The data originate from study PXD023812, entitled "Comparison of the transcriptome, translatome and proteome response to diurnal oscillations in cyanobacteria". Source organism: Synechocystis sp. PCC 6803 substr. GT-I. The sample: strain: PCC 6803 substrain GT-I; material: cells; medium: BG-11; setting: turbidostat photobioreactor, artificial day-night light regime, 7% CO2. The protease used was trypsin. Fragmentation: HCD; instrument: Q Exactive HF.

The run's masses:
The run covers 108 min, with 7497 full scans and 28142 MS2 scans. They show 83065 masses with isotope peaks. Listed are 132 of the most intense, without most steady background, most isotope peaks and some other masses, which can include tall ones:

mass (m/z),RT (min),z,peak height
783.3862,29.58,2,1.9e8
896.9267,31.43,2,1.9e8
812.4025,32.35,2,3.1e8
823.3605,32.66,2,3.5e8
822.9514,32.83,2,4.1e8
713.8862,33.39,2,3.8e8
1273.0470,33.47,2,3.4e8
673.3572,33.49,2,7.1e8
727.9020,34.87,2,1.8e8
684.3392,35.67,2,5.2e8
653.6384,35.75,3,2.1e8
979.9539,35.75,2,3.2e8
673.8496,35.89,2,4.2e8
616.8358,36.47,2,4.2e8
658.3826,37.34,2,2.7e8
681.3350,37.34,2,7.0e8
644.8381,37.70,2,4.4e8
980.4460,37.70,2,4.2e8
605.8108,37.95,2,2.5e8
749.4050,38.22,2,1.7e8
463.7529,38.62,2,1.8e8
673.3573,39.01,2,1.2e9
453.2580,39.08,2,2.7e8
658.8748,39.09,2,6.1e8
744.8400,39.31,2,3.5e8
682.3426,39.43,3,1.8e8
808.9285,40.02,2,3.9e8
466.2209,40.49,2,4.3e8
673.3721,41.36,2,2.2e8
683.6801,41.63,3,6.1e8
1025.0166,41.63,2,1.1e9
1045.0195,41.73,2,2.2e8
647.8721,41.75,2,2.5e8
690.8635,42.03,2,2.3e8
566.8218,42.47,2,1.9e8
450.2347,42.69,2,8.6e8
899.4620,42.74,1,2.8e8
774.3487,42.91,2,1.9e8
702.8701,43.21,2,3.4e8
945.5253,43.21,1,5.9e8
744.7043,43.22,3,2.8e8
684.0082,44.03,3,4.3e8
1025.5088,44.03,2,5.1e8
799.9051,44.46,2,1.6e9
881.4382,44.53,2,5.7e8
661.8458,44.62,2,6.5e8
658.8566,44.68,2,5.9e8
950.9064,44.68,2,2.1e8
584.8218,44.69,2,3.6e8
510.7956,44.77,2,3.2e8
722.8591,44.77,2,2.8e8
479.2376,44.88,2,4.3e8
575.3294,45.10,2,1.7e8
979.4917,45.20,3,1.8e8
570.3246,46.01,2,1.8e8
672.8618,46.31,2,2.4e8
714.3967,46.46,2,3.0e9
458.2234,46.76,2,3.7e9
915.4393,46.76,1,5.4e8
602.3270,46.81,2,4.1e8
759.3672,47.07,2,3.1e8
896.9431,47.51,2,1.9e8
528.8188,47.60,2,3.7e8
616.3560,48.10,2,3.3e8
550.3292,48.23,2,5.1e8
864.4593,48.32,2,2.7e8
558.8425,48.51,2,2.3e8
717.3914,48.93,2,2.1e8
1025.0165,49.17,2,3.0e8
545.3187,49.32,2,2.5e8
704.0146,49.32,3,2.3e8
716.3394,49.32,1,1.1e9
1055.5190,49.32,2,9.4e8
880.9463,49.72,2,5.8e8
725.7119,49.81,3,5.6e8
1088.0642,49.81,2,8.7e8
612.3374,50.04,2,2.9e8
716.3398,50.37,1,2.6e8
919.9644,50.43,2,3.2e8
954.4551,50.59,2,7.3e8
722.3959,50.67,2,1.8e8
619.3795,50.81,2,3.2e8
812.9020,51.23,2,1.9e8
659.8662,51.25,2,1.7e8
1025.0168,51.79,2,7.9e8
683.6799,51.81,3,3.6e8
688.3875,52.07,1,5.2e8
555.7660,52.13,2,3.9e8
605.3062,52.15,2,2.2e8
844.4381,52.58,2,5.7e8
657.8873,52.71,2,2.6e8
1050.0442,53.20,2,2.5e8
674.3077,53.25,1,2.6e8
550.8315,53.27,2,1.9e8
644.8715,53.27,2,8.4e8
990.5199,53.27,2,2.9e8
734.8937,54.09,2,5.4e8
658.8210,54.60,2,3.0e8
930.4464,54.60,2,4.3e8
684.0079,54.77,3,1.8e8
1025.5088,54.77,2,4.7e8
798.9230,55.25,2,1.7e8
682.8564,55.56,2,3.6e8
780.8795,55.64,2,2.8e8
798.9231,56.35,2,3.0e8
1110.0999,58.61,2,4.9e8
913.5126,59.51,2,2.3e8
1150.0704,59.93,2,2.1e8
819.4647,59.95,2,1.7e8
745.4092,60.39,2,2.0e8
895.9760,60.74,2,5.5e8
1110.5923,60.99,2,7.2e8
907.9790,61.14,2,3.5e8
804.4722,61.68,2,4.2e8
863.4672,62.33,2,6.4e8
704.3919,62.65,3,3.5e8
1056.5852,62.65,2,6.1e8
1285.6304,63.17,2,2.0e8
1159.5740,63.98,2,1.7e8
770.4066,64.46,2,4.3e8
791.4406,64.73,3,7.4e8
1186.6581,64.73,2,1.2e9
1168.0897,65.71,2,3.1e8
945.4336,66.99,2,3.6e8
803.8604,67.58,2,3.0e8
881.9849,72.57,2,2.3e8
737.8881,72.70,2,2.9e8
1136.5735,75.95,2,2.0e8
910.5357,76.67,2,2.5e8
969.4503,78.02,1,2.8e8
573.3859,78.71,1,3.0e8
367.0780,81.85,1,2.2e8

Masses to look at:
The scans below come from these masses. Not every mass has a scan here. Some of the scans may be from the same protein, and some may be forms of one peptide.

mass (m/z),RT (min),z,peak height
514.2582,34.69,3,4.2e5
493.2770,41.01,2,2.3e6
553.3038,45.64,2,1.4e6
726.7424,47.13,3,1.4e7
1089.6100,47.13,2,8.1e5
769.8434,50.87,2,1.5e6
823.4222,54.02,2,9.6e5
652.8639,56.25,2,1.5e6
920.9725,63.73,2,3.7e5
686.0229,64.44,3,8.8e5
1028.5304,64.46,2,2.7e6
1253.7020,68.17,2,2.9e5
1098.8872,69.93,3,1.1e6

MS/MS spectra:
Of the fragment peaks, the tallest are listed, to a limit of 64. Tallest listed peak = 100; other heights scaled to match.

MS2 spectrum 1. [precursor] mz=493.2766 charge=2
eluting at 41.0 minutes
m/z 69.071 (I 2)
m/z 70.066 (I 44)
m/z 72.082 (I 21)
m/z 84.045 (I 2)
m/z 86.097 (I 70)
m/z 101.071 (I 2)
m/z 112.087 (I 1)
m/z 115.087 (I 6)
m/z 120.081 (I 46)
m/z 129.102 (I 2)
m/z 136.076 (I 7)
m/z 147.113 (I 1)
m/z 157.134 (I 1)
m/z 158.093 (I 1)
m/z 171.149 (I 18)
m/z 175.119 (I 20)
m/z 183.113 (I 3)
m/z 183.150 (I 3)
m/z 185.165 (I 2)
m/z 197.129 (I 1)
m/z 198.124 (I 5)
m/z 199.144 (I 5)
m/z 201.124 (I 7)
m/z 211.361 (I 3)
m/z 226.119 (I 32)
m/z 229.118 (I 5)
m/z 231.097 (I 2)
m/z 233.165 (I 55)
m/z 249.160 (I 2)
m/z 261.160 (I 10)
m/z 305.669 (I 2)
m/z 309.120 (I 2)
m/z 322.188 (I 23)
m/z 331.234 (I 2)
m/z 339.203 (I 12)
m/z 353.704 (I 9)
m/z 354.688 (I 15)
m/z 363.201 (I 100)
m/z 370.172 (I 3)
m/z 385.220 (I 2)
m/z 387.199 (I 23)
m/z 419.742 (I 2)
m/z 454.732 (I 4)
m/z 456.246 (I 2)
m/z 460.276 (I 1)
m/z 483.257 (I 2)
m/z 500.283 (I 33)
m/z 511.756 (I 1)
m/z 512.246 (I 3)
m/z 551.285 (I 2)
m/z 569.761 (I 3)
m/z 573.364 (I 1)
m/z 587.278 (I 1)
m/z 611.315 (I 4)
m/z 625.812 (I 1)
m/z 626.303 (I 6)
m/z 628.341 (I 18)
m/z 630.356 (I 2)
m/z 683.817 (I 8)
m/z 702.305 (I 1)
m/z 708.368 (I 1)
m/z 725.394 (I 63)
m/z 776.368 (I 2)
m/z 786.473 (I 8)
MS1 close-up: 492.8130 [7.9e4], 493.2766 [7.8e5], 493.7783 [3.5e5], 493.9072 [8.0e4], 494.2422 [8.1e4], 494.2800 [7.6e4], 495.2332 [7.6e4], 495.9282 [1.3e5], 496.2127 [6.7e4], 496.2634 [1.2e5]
Interpreted peaks:
ion	m/z
imm P	70.066
imm Q-NH3	84.045
imm L/I	86.097
imm Q	101.071
imm R-NH3	112.087
imm F	120.081
y1-NH3	158.093
y1	175.119
internal PQ-CO	198.124
internal PQ	226.119
a2	233.165
b2	261.160
y5-H2O^2	305.669
internal LPQ	339.203
y6-NH3^2	354.688
y6^2	363.201
y3-NH3	370.172
y3	387.199
y7^2	419.742
y4-NH3	483.257
y4	500.283
internal PQLPD	551.285
y5-NH3	611.315
y5	628.341
y6-NH3	708.368
y6	725.394
Ranking:
1. FLPQLPDR, confident
Source protein: Anhydro-N-acetylmuramic acid kinase (anmK, P74706)

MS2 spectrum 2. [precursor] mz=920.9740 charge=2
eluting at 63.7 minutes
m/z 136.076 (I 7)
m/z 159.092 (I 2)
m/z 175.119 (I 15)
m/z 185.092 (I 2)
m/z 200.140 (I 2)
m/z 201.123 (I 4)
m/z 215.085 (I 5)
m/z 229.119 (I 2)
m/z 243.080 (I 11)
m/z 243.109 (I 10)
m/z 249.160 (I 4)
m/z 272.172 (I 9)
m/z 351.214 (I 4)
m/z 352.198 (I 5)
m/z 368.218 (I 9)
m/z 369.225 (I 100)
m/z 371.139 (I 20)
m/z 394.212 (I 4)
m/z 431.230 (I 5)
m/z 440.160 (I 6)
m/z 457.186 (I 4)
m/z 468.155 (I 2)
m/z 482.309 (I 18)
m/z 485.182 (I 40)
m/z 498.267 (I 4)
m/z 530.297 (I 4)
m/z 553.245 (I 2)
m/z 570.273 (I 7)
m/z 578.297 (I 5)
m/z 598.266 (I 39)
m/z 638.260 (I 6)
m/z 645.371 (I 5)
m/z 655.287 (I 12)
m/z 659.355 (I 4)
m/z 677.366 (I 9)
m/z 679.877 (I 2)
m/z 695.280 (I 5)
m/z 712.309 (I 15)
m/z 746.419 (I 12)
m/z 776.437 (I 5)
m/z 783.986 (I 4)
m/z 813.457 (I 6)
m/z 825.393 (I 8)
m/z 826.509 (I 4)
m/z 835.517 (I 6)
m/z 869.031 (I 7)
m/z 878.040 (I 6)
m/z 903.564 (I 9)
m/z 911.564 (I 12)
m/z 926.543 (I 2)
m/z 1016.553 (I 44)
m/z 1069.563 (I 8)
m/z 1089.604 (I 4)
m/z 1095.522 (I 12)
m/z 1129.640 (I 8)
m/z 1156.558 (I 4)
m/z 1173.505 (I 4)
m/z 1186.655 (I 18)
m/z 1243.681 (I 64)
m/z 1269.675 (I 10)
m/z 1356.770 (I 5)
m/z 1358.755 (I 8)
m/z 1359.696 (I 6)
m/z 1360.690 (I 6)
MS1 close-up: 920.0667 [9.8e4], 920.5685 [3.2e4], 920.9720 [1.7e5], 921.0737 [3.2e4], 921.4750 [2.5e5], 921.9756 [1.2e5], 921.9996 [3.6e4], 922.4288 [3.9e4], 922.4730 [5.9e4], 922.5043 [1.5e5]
Interpreted peaks:
ion	m/z
imm Y	136.076
y1	175.119
internal VT	201.123
a2	215.085
b2	243.080
internal QN	243.109
y2	272.172
y3-H2O	351.214
y3-NH3	352.198
y3	369.225
b3	371.139
a4	457.186
b4-NH3	468.155
y4	482.309
b4	485.182
a5	570.273
b5	598.266
b6-NH3	638.260
y5	645.371
b6	655.287
b7-NH3	695.280
b7	712.309
y6	746.419
b8	825.393
y9	1016.553
b11	1095.522
y10	1129.640
y11	1186.655
y12	1243.681
y13	1356.770
Ranking:
1. C[Pyro-carbamidomethyl]VQNLGGIGNVTYLPPR, likely
Source protein: Anhydro-N-acetylmuramic acid kinase (anmK, P74706), if the peptide is right

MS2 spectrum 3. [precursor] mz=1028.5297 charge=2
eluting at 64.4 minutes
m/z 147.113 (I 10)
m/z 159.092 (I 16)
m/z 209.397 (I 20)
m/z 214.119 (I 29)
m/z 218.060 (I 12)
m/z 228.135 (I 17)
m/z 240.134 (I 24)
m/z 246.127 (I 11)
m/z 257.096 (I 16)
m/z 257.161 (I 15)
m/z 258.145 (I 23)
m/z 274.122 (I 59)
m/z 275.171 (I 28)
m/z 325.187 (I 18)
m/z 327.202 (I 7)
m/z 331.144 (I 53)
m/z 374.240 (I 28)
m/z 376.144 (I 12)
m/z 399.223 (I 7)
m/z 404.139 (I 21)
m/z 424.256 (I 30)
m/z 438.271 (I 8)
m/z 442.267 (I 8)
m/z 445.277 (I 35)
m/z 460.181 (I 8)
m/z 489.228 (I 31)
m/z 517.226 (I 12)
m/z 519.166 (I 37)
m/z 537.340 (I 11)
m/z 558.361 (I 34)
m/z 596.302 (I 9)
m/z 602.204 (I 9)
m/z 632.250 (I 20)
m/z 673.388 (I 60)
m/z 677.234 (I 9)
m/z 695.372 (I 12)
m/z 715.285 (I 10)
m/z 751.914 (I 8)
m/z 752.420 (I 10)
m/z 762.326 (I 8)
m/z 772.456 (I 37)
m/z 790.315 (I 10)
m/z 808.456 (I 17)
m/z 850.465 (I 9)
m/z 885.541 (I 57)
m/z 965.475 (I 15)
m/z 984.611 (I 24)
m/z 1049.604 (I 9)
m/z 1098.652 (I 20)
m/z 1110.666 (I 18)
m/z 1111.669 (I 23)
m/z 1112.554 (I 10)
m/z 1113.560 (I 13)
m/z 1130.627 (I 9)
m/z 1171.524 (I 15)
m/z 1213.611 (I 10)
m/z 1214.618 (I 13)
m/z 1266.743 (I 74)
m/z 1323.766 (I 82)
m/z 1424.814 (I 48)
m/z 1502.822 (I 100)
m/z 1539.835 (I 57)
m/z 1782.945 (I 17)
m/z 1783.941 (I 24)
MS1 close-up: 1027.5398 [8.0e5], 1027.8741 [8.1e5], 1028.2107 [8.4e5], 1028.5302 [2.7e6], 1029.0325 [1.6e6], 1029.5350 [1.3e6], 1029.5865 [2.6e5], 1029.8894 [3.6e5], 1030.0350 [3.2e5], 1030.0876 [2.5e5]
Interpreted peaks:
ion	m/z
y1	147.113
imm W	159.092
internal NV	214.119
internal C[Carbamidomethyl]G	218.060
internal VQ	228.135
a2	246.127
y2-H2O	257.161
y2-NH3	258.145
b2	274.122
y2	275.171
internal NVL	327.202
b3	331.144
y3	374.240
internal VDLA	399.223
internal C[Carbamidomethyl]GW	404.139
y4	445.277
internal GWDT	460.181
a4	489.228
b4	517.226
internal C[Carbamidomethyl]GWD	519.166
y5	558.361
b5	632.250
y6	673.388
b6-H2O	715.285
a7	762.326
y7	772.456
b7	790.315
y8	885.541
y9	984.611
y10	1098.652
b11	1171.524
y12	1266.743
y13	1323.766
y14	1424.814
y15	1539.835
y17	1782.945
y17 iso1	1783.941
Ranking:
1. IC[Carbamidomethyl]GWDTGPANVLVDLAVQK, confident
Source protein: Anhydro-N-acetylmuramic acid kinase (anmK, P74706)

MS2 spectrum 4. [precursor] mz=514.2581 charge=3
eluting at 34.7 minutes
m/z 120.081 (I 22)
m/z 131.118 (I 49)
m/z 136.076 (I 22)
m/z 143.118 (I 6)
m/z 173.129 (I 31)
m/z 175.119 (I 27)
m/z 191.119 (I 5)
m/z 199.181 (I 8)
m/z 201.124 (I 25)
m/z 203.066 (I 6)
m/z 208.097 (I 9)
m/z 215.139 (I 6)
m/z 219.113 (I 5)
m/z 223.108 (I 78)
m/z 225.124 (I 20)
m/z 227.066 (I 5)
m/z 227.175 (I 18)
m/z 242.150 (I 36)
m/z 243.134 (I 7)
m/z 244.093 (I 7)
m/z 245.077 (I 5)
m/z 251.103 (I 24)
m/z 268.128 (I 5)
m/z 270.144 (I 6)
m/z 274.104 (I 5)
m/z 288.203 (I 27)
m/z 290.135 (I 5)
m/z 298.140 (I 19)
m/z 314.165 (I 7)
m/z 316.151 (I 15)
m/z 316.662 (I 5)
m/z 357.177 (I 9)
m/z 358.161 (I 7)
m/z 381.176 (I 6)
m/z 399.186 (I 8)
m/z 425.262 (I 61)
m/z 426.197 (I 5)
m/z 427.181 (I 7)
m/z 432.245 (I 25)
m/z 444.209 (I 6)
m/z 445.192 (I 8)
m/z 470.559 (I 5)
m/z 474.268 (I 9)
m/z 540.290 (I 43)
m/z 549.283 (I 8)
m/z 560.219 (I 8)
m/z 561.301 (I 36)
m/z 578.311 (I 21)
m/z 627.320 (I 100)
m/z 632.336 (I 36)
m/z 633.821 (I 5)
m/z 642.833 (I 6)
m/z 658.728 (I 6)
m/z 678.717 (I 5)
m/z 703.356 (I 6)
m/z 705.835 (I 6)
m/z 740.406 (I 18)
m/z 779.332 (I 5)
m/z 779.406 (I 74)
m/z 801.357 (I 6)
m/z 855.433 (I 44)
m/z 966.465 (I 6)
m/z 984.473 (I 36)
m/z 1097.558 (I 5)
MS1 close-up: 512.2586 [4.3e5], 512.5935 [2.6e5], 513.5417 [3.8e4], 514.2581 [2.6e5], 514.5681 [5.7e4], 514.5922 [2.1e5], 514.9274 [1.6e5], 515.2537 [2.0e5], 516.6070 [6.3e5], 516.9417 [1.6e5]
Interpreted peaks:
ion	m/z
internal SL-CO	173.129
y1	175.119
internal SL	201.124
internal DS	203.066
internal LE-CO	215.139
b2-NH3	225.124
internal ED-H2O	227.066
b2	242.150
internal LE	243.134
internal QD	244.093
internal ED	245.077
y2	288.203
internal DSL-H2O	298.140
y5^2	314.165
internal DSL	316.151
b3	357.177
internal LED	358.161
y3	425.262
b4-H2O	426.197
b4-NH3	427.181
b4	444.209
internal DSLE	445.192
y4	540.290
y9^2	549.283
y5	627.320
y12-NH3^2	705.835
y6	740.406
b7	801.357
y7	855.433
y8-H2O	966.465
y8	984.473
y9	1097.558
Ranking:
1. LQDSLEDISN[Deamidated]HIR, confident
Source protein: Putative thylakoid lumen peptidyl-prolyl cis-trans isomerase sll0408 (sll0408, Q55118)

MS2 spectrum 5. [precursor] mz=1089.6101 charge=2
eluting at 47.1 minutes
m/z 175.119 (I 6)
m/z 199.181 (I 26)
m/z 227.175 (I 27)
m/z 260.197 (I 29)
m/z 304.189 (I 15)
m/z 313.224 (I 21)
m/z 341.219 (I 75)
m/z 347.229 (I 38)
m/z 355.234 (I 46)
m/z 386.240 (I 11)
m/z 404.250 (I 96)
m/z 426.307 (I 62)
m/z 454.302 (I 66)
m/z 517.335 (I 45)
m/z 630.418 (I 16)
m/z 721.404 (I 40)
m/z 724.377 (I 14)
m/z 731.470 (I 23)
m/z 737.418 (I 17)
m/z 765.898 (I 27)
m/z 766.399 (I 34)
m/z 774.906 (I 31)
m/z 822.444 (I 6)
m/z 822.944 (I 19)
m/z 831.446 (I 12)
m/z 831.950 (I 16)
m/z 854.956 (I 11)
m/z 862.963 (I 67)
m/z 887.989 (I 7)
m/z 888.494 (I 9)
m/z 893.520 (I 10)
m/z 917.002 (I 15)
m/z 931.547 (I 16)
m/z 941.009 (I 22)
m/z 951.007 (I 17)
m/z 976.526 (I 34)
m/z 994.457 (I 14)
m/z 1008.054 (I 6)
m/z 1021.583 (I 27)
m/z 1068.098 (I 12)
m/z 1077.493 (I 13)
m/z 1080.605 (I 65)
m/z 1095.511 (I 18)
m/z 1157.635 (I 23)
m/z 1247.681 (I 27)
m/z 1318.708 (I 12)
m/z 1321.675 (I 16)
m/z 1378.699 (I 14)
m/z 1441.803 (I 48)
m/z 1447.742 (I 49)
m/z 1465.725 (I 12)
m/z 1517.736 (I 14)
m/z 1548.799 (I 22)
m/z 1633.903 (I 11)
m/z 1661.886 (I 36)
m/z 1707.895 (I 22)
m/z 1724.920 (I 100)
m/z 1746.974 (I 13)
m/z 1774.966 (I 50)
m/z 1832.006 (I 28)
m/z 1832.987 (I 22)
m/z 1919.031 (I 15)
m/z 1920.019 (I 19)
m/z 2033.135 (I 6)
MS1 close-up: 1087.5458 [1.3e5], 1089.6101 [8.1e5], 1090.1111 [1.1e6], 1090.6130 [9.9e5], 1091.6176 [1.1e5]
Interpreted peaks:
ion	m/z
a2	199.181
b2	227.175
y2	260.197
internal LAGV	341.219
y3	347.229
b4	355.234
y4-H2O	386.240
y4	404.250
a5	426.307
b5	454.302
y5	517.335
y6	630.418
y13^2	721.404
b14^2	724.377
y7	731.470
b8	737.418
b15-H2O^2	765.898
b15-NH3^2	766.399
b15^2	774.906
b16-H2O^2	822.444
b16^2	831.446
b16^2 iso1	831.950
y16^2	862.963
b17^2	887.989
b17^2 iso1	888.494
b9	893.520
y9	931.547
y18^2	941.009
b19-H2O^2	951.007
y19^2	976.526
b20-NH3^2	1008.054
b10	1021.583
parent-H2O^2	1080.605
y11	1157.635
b12	1247.681
b13	1318.708
y13	1441.803
b14	1447.742
b15	1548.799
b16	1661.886
y16-NH3	1707.895
y16	1724.920
a17	1746.974
b17	1774.966
b18	1832.006
b19	1919.031
b19 iso1	1920.019
Ranking:
1. ILAGVPADRQPEAETLLGSIK, confident
Source protein: Putative thylakoid lumen peptidyl-prolyl cis-trans isomerase sll0408 (sll0408, Q55118)

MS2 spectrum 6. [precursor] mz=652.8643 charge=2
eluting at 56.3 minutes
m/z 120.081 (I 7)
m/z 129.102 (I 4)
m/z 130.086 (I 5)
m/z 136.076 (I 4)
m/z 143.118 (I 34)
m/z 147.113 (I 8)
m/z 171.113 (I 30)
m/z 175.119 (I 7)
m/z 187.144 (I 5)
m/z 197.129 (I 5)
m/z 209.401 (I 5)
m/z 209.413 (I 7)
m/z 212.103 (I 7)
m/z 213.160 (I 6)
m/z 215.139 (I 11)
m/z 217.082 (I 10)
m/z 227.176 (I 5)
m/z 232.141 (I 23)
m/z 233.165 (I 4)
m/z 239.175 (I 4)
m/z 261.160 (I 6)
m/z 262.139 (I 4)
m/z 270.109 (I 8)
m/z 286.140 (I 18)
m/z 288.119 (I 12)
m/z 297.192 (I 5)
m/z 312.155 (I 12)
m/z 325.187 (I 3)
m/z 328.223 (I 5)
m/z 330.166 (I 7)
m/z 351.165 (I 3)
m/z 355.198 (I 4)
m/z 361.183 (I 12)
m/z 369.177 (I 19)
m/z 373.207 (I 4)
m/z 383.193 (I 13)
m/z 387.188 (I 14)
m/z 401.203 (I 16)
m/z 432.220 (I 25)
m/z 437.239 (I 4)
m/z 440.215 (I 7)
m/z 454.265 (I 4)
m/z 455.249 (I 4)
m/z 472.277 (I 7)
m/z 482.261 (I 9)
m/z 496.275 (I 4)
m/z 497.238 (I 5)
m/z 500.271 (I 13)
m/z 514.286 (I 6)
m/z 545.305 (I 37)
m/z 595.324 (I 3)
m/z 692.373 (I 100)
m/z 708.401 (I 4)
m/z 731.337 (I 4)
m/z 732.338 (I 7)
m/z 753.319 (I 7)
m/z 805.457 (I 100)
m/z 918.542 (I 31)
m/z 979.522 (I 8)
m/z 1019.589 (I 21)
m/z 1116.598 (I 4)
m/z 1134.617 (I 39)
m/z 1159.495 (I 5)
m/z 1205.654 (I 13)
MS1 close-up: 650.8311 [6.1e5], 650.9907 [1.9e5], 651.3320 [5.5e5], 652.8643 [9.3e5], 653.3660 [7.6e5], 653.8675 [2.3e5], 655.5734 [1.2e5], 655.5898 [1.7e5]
Interpreted peaks:
ion	m/z
imm F	120.081
a2	143.118
b2	171.113
y1	175.119
internal TL-CO	187.144
internal TL-H2O	197.129
internal TL	215.139
internal DT	217.082
internal LL	227.176
y2	232.141
internal LF-CO	233.165
internal LF	261.160
internal ADT-H2O	270.109
b3	286.140
internal ADT	288.119
internal DTL-H2O	312.155
internal TLL	328.223
internal DTL	330.166
y3	361.183
b4-H2O	369.177
b4	387.188
internal ADTL	401.203
y4	432.220
a5	472.277
b5-H2O	482.261
b5	500.271
y5	545.305
y6	692.373
y7	805.457
y8	918.542
y9	1019.589
y10-H2O	1116.598
y10	1134.617
y11	1205.654
Ranking:
1. VADTLLFLAEGR, confident
Source protein: Catabolite gene activator protein (sll1371, P74171)

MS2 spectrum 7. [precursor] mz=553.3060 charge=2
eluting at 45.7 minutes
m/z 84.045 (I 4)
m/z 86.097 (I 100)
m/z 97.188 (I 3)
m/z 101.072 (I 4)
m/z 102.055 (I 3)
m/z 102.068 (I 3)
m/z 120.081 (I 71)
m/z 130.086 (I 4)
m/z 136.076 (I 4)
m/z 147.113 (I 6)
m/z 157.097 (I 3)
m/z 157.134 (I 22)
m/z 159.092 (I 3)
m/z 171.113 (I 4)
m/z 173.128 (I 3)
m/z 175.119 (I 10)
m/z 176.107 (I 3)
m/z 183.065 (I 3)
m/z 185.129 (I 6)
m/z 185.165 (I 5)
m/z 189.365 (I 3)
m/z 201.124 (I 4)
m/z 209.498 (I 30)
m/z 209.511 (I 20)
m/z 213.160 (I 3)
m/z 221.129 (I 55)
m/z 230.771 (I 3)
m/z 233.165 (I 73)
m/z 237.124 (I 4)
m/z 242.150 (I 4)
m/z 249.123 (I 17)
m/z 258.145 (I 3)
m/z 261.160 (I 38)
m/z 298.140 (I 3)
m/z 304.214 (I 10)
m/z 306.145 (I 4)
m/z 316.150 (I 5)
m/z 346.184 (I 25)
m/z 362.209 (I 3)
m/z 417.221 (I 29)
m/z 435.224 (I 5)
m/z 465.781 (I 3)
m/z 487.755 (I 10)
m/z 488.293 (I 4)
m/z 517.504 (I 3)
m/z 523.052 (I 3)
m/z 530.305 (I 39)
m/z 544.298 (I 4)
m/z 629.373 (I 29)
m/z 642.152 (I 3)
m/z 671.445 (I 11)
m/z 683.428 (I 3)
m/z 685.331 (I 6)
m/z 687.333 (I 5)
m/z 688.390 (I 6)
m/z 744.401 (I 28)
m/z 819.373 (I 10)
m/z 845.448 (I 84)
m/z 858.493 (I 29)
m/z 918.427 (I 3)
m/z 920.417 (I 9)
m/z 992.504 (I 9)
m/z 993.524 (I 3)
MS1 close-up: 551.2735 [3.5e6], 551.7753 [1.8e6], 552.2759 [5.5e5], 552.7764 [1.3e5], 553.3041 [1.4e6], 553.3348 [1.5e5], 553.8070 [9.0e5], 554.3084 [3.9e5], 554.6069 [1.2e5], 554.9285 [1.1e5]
Interpreted peaks:
ion	m/z
imm L/I	86.097
imm F	120.081
internal LA-CO	157.134
y1	175.119
internal LA	185.129
internal VL-CO	185.165
internal VL	213.160
internal FT-CO	221.129
a2	233.165
internal LAG	242.150
internal FT	249.123
b2	261.160
internal TDV-H2O	298.140
internal TDV	316.150
y3	346.184
b3	362.209
y4	417.221
y9-H2O^2	487.755
y5	530.305
parent-H2O^2	544.298
y6	629.373
y7	744.401
y8	845.448
Ranking:
1. LFTDVLAGNR, confident
Source protein: Slr0362 protein (slr0362, Q55579)

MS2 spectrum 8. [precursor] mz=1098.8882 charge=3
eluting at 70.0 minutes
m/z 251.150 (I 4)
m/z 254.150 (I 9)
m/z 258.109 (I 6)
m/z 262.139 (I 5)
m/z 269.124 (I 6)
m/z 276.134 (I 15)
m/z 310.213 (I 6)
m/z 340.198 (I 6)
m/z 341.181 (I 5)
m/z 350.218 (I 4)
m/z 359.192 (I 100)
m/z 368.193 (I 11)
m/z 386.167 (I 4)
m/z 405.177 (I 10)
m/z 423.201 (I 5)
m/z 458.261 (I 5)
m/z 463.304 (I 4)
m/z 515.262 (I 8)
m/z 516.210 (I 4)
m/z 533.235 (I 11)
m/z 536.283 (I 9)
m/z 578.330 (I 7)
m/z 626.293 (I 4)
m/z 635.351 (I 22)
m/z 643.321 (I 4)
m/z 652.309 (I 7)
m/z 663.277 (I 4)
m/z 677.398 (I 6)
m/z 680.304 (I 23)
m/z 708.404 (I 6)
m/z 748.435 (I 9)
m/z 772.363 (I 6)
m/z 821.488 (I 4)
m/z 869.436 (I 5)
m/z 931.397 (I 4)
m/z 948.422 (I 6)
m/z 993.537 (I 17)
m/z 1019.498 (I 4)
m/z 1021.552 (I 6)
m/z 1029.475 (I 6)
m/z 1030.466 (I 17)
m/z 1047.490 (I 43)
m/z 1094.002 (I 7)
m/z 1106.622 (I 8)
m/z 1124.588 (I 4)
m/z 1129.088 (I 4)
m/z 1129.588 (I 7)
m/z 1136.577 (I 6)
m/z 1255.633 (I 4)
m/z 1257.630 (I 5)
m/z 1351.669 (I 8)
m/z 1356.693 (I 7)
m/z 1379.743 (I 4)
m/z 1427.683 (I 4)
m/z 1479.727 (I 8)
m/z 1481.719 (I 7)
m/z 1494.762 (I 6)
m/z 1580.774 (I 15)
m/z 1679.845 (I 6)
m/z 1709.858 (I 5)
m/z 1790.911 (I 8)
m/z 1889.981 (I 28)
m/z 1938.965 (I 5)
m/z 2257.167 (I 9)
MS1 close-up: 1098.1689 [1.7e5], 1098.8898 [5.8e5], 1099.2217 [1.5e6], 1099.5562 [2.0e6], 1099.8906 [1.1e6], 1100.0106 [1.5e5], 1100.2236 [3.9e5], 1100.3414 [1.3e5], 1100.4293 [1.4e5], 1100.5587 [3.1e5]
Interpreted peaks:
ion	m/z
internal IH	251.150
internal PVG	254.150
internal QE	258.109
y3	262.139
internal PGN	269.124
b2	276.134
internal VPL	310.213
y4-H2O	341.181
internal HLV	350.218
y4	359.192
internal PGNV	368.193
internal QEQ	386.167
b3	405.177
internal GDIH	423.201
y5	458.261
internal IHLV	463.304
b4-NH3	516.210
b4	533.235
internal PGNVPL	578.330
a5	652.309
b5-NH3	663.277
b5	680.304
y7	708.404
y8	821.488
b8-NH3	931.397
b8	948.422
y10	993.537
a9	1019.498
b9-H2O	1029.475
b9-NH3	1030.466
b9	1047.490
y11	1106.622
y22^2	1124.588
b11	1257.630
b12	1356.693
y13	1379.743
y14	1494.762
y16	1709.858
y19	1938.965
Ranking:
1. FQEQFPGNVPLVTGASQDC[Carbamidomethyl]LLGDIHLVPVGS, confident
Source protein: Anhydro-N-acetylmuramic acid kinase (anmK, P74706)

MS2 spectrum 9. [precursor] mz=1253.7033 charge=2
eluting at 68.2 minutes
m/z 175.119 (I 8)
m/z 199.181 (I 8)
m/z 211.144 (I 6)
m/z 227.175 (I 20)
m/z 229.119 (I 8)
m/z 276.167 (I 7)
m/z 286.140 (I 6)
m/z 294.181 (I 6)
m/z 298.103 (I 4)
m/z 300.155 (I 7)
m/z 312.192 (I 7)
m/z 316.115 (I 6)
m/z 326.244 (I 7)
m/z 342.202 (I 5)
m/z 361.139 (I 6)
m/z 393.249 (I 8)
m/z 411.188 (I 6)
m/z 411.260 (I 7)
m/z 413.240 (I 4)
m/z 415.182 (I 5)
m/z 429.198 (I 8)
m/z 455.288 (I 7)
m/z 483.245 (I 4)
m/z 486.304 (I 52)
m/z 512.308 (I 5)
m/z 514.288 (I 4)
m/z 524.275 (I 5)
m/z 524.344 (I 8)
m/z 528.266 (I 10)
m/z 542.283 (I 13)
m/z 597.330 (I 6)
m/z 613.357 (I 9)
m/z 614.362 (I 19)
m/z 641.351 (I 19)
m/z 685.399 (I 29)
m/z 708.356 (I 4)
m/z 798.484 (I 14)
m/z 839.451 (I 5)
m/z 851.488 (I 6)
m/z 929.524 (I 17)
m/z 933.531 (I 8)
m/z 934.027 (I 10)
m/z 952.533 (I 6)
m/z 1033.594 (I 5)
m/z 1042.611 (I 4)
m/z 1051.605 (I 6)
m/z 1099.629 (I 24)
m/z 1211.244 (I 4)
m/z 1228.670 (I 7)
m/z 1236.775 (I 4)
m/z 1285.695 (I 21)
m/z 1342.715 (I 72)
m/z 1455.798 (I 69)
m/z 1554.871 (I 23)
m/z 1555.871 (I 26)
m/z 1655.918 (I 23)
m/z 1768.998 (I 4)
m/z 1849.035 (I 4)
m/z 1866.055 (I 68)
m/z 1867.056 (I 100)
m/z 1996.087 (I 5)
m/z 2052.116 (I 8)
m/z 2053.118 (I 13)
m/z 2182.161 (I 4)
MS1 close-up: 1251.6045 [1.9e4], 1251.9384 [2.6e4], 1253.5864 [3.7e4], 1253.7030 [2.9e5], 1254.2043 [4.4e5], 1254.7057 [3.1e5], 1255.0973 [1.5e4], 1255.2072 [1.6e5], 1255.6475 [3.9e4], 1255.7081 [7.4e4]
Interpreted peaks:
ion	m/z
y1	175.119
a2	199.181
internal PL	211.144
b2	227.175
internal VE	229.119
y2	276.167
internal VEG	286.140
internal PLT-H2O	294.181
internal EGE-H2O	298.103
internal EGL	300.155
internal PLT	312.192
internal EGE	316.115
b3	326.244
internal LVE	342.202
internal PLTV	411.260
internal VEGE	415.182
b4	455.288
y4	486.304
b5	512.308
internal PLTVL	524.344
y5-NH3	597.330
a6	613.357
y5	614.362
b6	641.351
y6	685.399
y7	798.484
b8	851.488
y8	929.524
y18^2	933.531
y18^2 iso1	934.027
b9	952.533
b10-H2O	1033.594
y9	1042.611
b10	1051.605
y10	1099.629
y11	1228.670
y12	1285.695
y13	1342.715
y14	1455.798
y15	1554.871
y15 iso1	1555.871
y16	1655.918
y17	1768.998
y18-NH3	1849.035
y18	1866.055
y18 iso1	1867.056
y20	2052.116
y20 iso1	2053.118
Ranking:
1. LLVEGEPLTVLGGEGLMIAQPITR, confident
Source protein: Sll0749 protein (sll0749, Q55631)

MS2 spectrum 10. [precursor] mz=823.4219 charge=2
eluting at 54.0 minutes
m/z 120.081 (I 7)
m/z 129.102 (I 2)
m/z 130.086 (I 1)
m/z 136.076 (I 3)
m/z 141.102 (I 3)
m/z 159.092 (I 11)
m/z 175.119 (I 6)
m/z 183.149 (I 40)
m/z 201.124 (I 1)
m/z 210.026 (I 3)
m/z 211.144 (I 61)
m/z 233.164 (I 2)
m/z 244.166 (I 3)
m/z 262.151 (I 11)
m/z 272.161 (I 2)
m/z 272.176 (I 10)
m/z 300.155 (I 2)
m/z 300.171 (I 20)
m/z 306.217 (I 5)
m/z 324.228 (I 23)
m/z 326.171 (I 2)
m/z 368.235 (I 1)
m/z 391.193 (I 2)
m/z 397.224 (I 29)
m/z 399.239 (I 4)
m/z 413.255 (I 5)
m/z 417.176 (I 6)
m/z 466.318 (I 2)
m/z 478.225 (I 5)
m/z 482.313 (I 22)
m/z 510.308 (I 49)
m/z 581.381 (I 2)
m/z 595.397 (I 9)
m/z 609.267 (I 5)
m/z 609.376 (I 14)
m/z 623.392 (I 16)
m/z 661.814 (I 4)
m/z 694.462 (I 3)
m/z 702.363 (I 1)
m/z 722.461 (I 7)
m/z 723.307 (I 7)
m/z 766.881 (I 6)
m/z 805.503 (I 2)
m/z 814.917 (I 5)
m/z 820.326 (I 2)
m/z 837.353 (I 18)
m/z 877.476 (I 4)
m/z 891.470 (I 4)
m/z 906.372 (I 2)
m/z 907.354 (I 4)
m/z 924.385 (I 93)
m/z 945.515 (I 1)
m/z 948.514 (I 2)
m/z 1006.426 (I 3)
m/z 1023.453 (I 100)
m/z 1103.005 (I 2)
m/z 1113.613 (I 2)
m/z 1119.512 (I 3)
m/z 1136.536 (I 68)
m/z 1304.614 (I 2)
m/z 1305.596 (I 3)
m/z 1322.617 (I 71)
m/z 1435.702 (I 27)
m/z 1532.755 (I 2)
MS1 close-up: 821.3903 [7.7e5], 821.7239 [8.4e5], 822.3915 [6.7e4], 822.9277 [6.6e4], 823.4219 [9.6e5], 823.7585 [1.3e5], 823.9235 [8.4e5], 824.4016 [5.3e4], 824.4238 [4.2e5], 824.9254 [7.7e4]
Interpreted peaks:
ion	m/z
imm W	159.092
y1	175.119
a2	183.149
b2	211.144
y2	262.151
internal IW-CO	272.176
internal IW	300.171
b3-H2O	306.217
b3	324.228
y3	391.193
internal PIW	397.224
internal WLV	399.239
internal IWL	413.255
y4	478.225
a4	482.313
b4	510.308
a5	595.397
y5	609.267
internal PIWLV	609.376
b5	623.392
y11^2	661.814
a6	694.462
b6	722.461
y6	723.307
y13^2	766.881
parent-NH3^2	814.917
y7-NH3	820.326
y7	837.353
y8-H2O	906.372
y8-NH3	907.354
y8	924.385
y9-NH3	1006.426
y9	1023.453
y10-NH3	1119.512
y10	1136.536
y11-H2O	1304.614
y11-NH3	1305.596
y11	1322.617
y12	1435.702
y13	1532.755
Ranking:
1. LPIWLVSNNMSESR, confident
Source protein: Slr0362 protein (slr0362, Q55579)

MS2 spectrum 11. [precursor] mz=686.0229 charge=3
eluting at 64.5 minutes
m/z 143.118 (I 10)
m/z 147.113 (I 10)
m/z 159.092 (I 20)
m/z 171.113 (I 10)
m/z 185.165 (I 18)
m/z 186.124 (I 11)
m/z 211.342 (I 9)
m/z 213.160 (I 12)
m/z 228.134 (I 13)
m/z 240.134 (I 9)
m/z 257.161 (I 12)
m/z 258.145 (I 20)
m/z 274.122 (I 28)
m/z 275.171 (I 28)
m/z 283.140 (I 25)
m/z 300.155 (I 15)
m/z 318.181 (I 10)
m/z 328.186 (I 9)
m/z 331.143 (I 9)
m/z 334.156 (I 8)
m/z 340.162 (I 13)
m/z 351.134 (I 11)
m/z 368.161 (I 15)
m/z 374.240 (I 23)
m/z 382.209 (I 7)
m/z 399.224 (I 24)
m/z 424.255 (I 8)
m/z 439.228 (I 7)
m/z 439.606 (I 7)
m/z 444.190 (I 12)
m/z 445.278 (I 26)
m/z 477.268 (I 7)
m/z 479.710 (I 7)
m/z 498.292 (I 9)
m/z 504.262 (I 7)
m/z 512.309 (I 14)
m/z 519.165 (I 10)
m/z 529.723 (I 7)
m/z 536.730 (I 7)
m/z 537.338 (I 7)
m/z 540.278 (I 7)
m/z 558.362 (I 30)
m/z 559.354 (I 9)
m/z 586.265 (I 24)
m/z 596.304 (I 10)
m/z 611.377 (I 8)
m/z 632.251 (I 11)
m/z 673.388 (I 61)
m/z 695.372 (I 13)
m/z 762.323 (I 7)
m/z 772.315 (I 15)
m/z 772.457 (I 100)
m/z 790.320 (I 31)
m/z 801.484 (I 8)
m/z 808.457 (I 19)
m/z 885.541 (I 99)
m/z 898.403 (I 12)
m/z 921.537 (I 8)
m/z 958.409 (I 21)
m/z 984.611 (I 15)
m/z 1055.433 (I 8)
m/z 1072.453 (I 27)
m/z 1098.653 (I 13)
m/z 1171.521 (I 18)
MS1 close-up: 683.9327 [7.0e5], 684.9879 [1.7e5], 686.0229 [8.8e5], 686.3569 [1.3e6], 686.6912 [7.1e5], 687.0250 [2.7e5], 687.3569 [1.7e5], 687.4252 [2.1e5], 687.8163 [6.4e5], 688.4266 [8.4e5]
The same neutral mass as scan 3, at another charge and at about the same time. The peaks in common include scan 3's y3, y4, y5, y6, y7, y8, y9 and y10.
Interpreted peaks:
ion	m/z
internal AV-CO	143.118
y1	147.113
imm W	159.092
internal AV	171.113
internal VL-CO	185.165
internal VL	213.160
internal VQ	228.134
y2-H2O	257.161
y2-NH3	258.145
b2	274.122
y2	275.171
internal PAN	283.140
internal DLA	300.155
internal LVD	328.186
b3	331.143
internal GPAN	340.162
y3	374.240
internal PANV	382.209
internal VDLA	399.224
y4	445.278
internal C[Carbamidomethyl]GWD	519.165
y5	558.362
b5	632.251
y6	673.388
a7	762.323
b7-H2O	772.315
y7	772.457
b7	790.320
y8	885.541
b9	958.409
y9	984.611
b10-NH3	1055.433
b10	1072.453
y10	1098.653
b11	1171.521
Ranking:
1. IC[Carbamidomethyl]GWDTGPANVLVDLAVQK, confident
Source protein: Anhydro-N-acetylmuramic acid kinase (anmK, P74706)

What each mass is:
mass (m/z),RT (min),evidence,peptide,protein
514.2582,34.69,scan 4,LQDSLEDISN[Deamidated]HIR,sll0408
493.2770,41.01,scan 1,FLPQLPDR,anmK
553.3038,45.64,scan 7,LFTDVLAGNR,Slr0362 protein (Q55579)
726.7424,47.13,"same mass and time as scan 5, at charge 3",ILAGVPADRQPEAETLLGSIK,sll0408
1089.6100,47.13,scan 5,ILAGVPADRQPEAETLLGSIK,sll0408
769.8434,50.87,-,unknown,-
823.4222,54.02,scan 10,LPIWLVSNNMSESR,Slr0362 protein (Q55579)
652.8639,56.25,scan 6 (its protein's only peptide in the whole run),VADTLLFLAEGR,Catabolite gene activator protein (P74171) (rests on one peptide)
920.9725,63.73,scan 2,C[Pyro-carbamidomethyl]VQNLGGIGNVTYLPPR (uncertain),"anmK, if the peptide is right"
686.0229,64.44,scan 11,IC[Carbamidomethyl]GWDTGPANVLVDLAVQK,anmK
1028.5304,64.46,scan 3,IC[Carbamidomethyl]GWDTGPANVLVDLAVQK,anmK
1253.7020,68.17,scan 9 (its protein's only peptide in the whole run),LLVEGEPLTVLGGEGLMIAQPITR,Sll0749 protein (Q55631) (rests on one peptide)
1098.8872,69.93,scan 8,FQEQFPGNVPLVTGASQDC[Carbamidomethyl]LLGDIHLVPVGS,anmK

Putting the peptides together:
- Scans 1, 3, 8 and 11: 3 peptides of Anhydro-N-acetylmuramic acid kinase (anmK, P74706). These scans cover residues 191-209, 297-304 and 357-387 of its 387 residues. Scan 2 may belong here too.
- Scans 4 and 5: 2 peptides of Putative thylakoid lumen peptidyl-prolyl cis-trans isomerase sll0408 (sll0408, Q55118). These scans cover residues 77-89 and 114-134 of its 379 residues.
- Scans 7 and 10: 2 peptides of Slr0362 protein (slr0362, Q55579). These scans cover residues 74-87 and 132-141 of its 184 residues.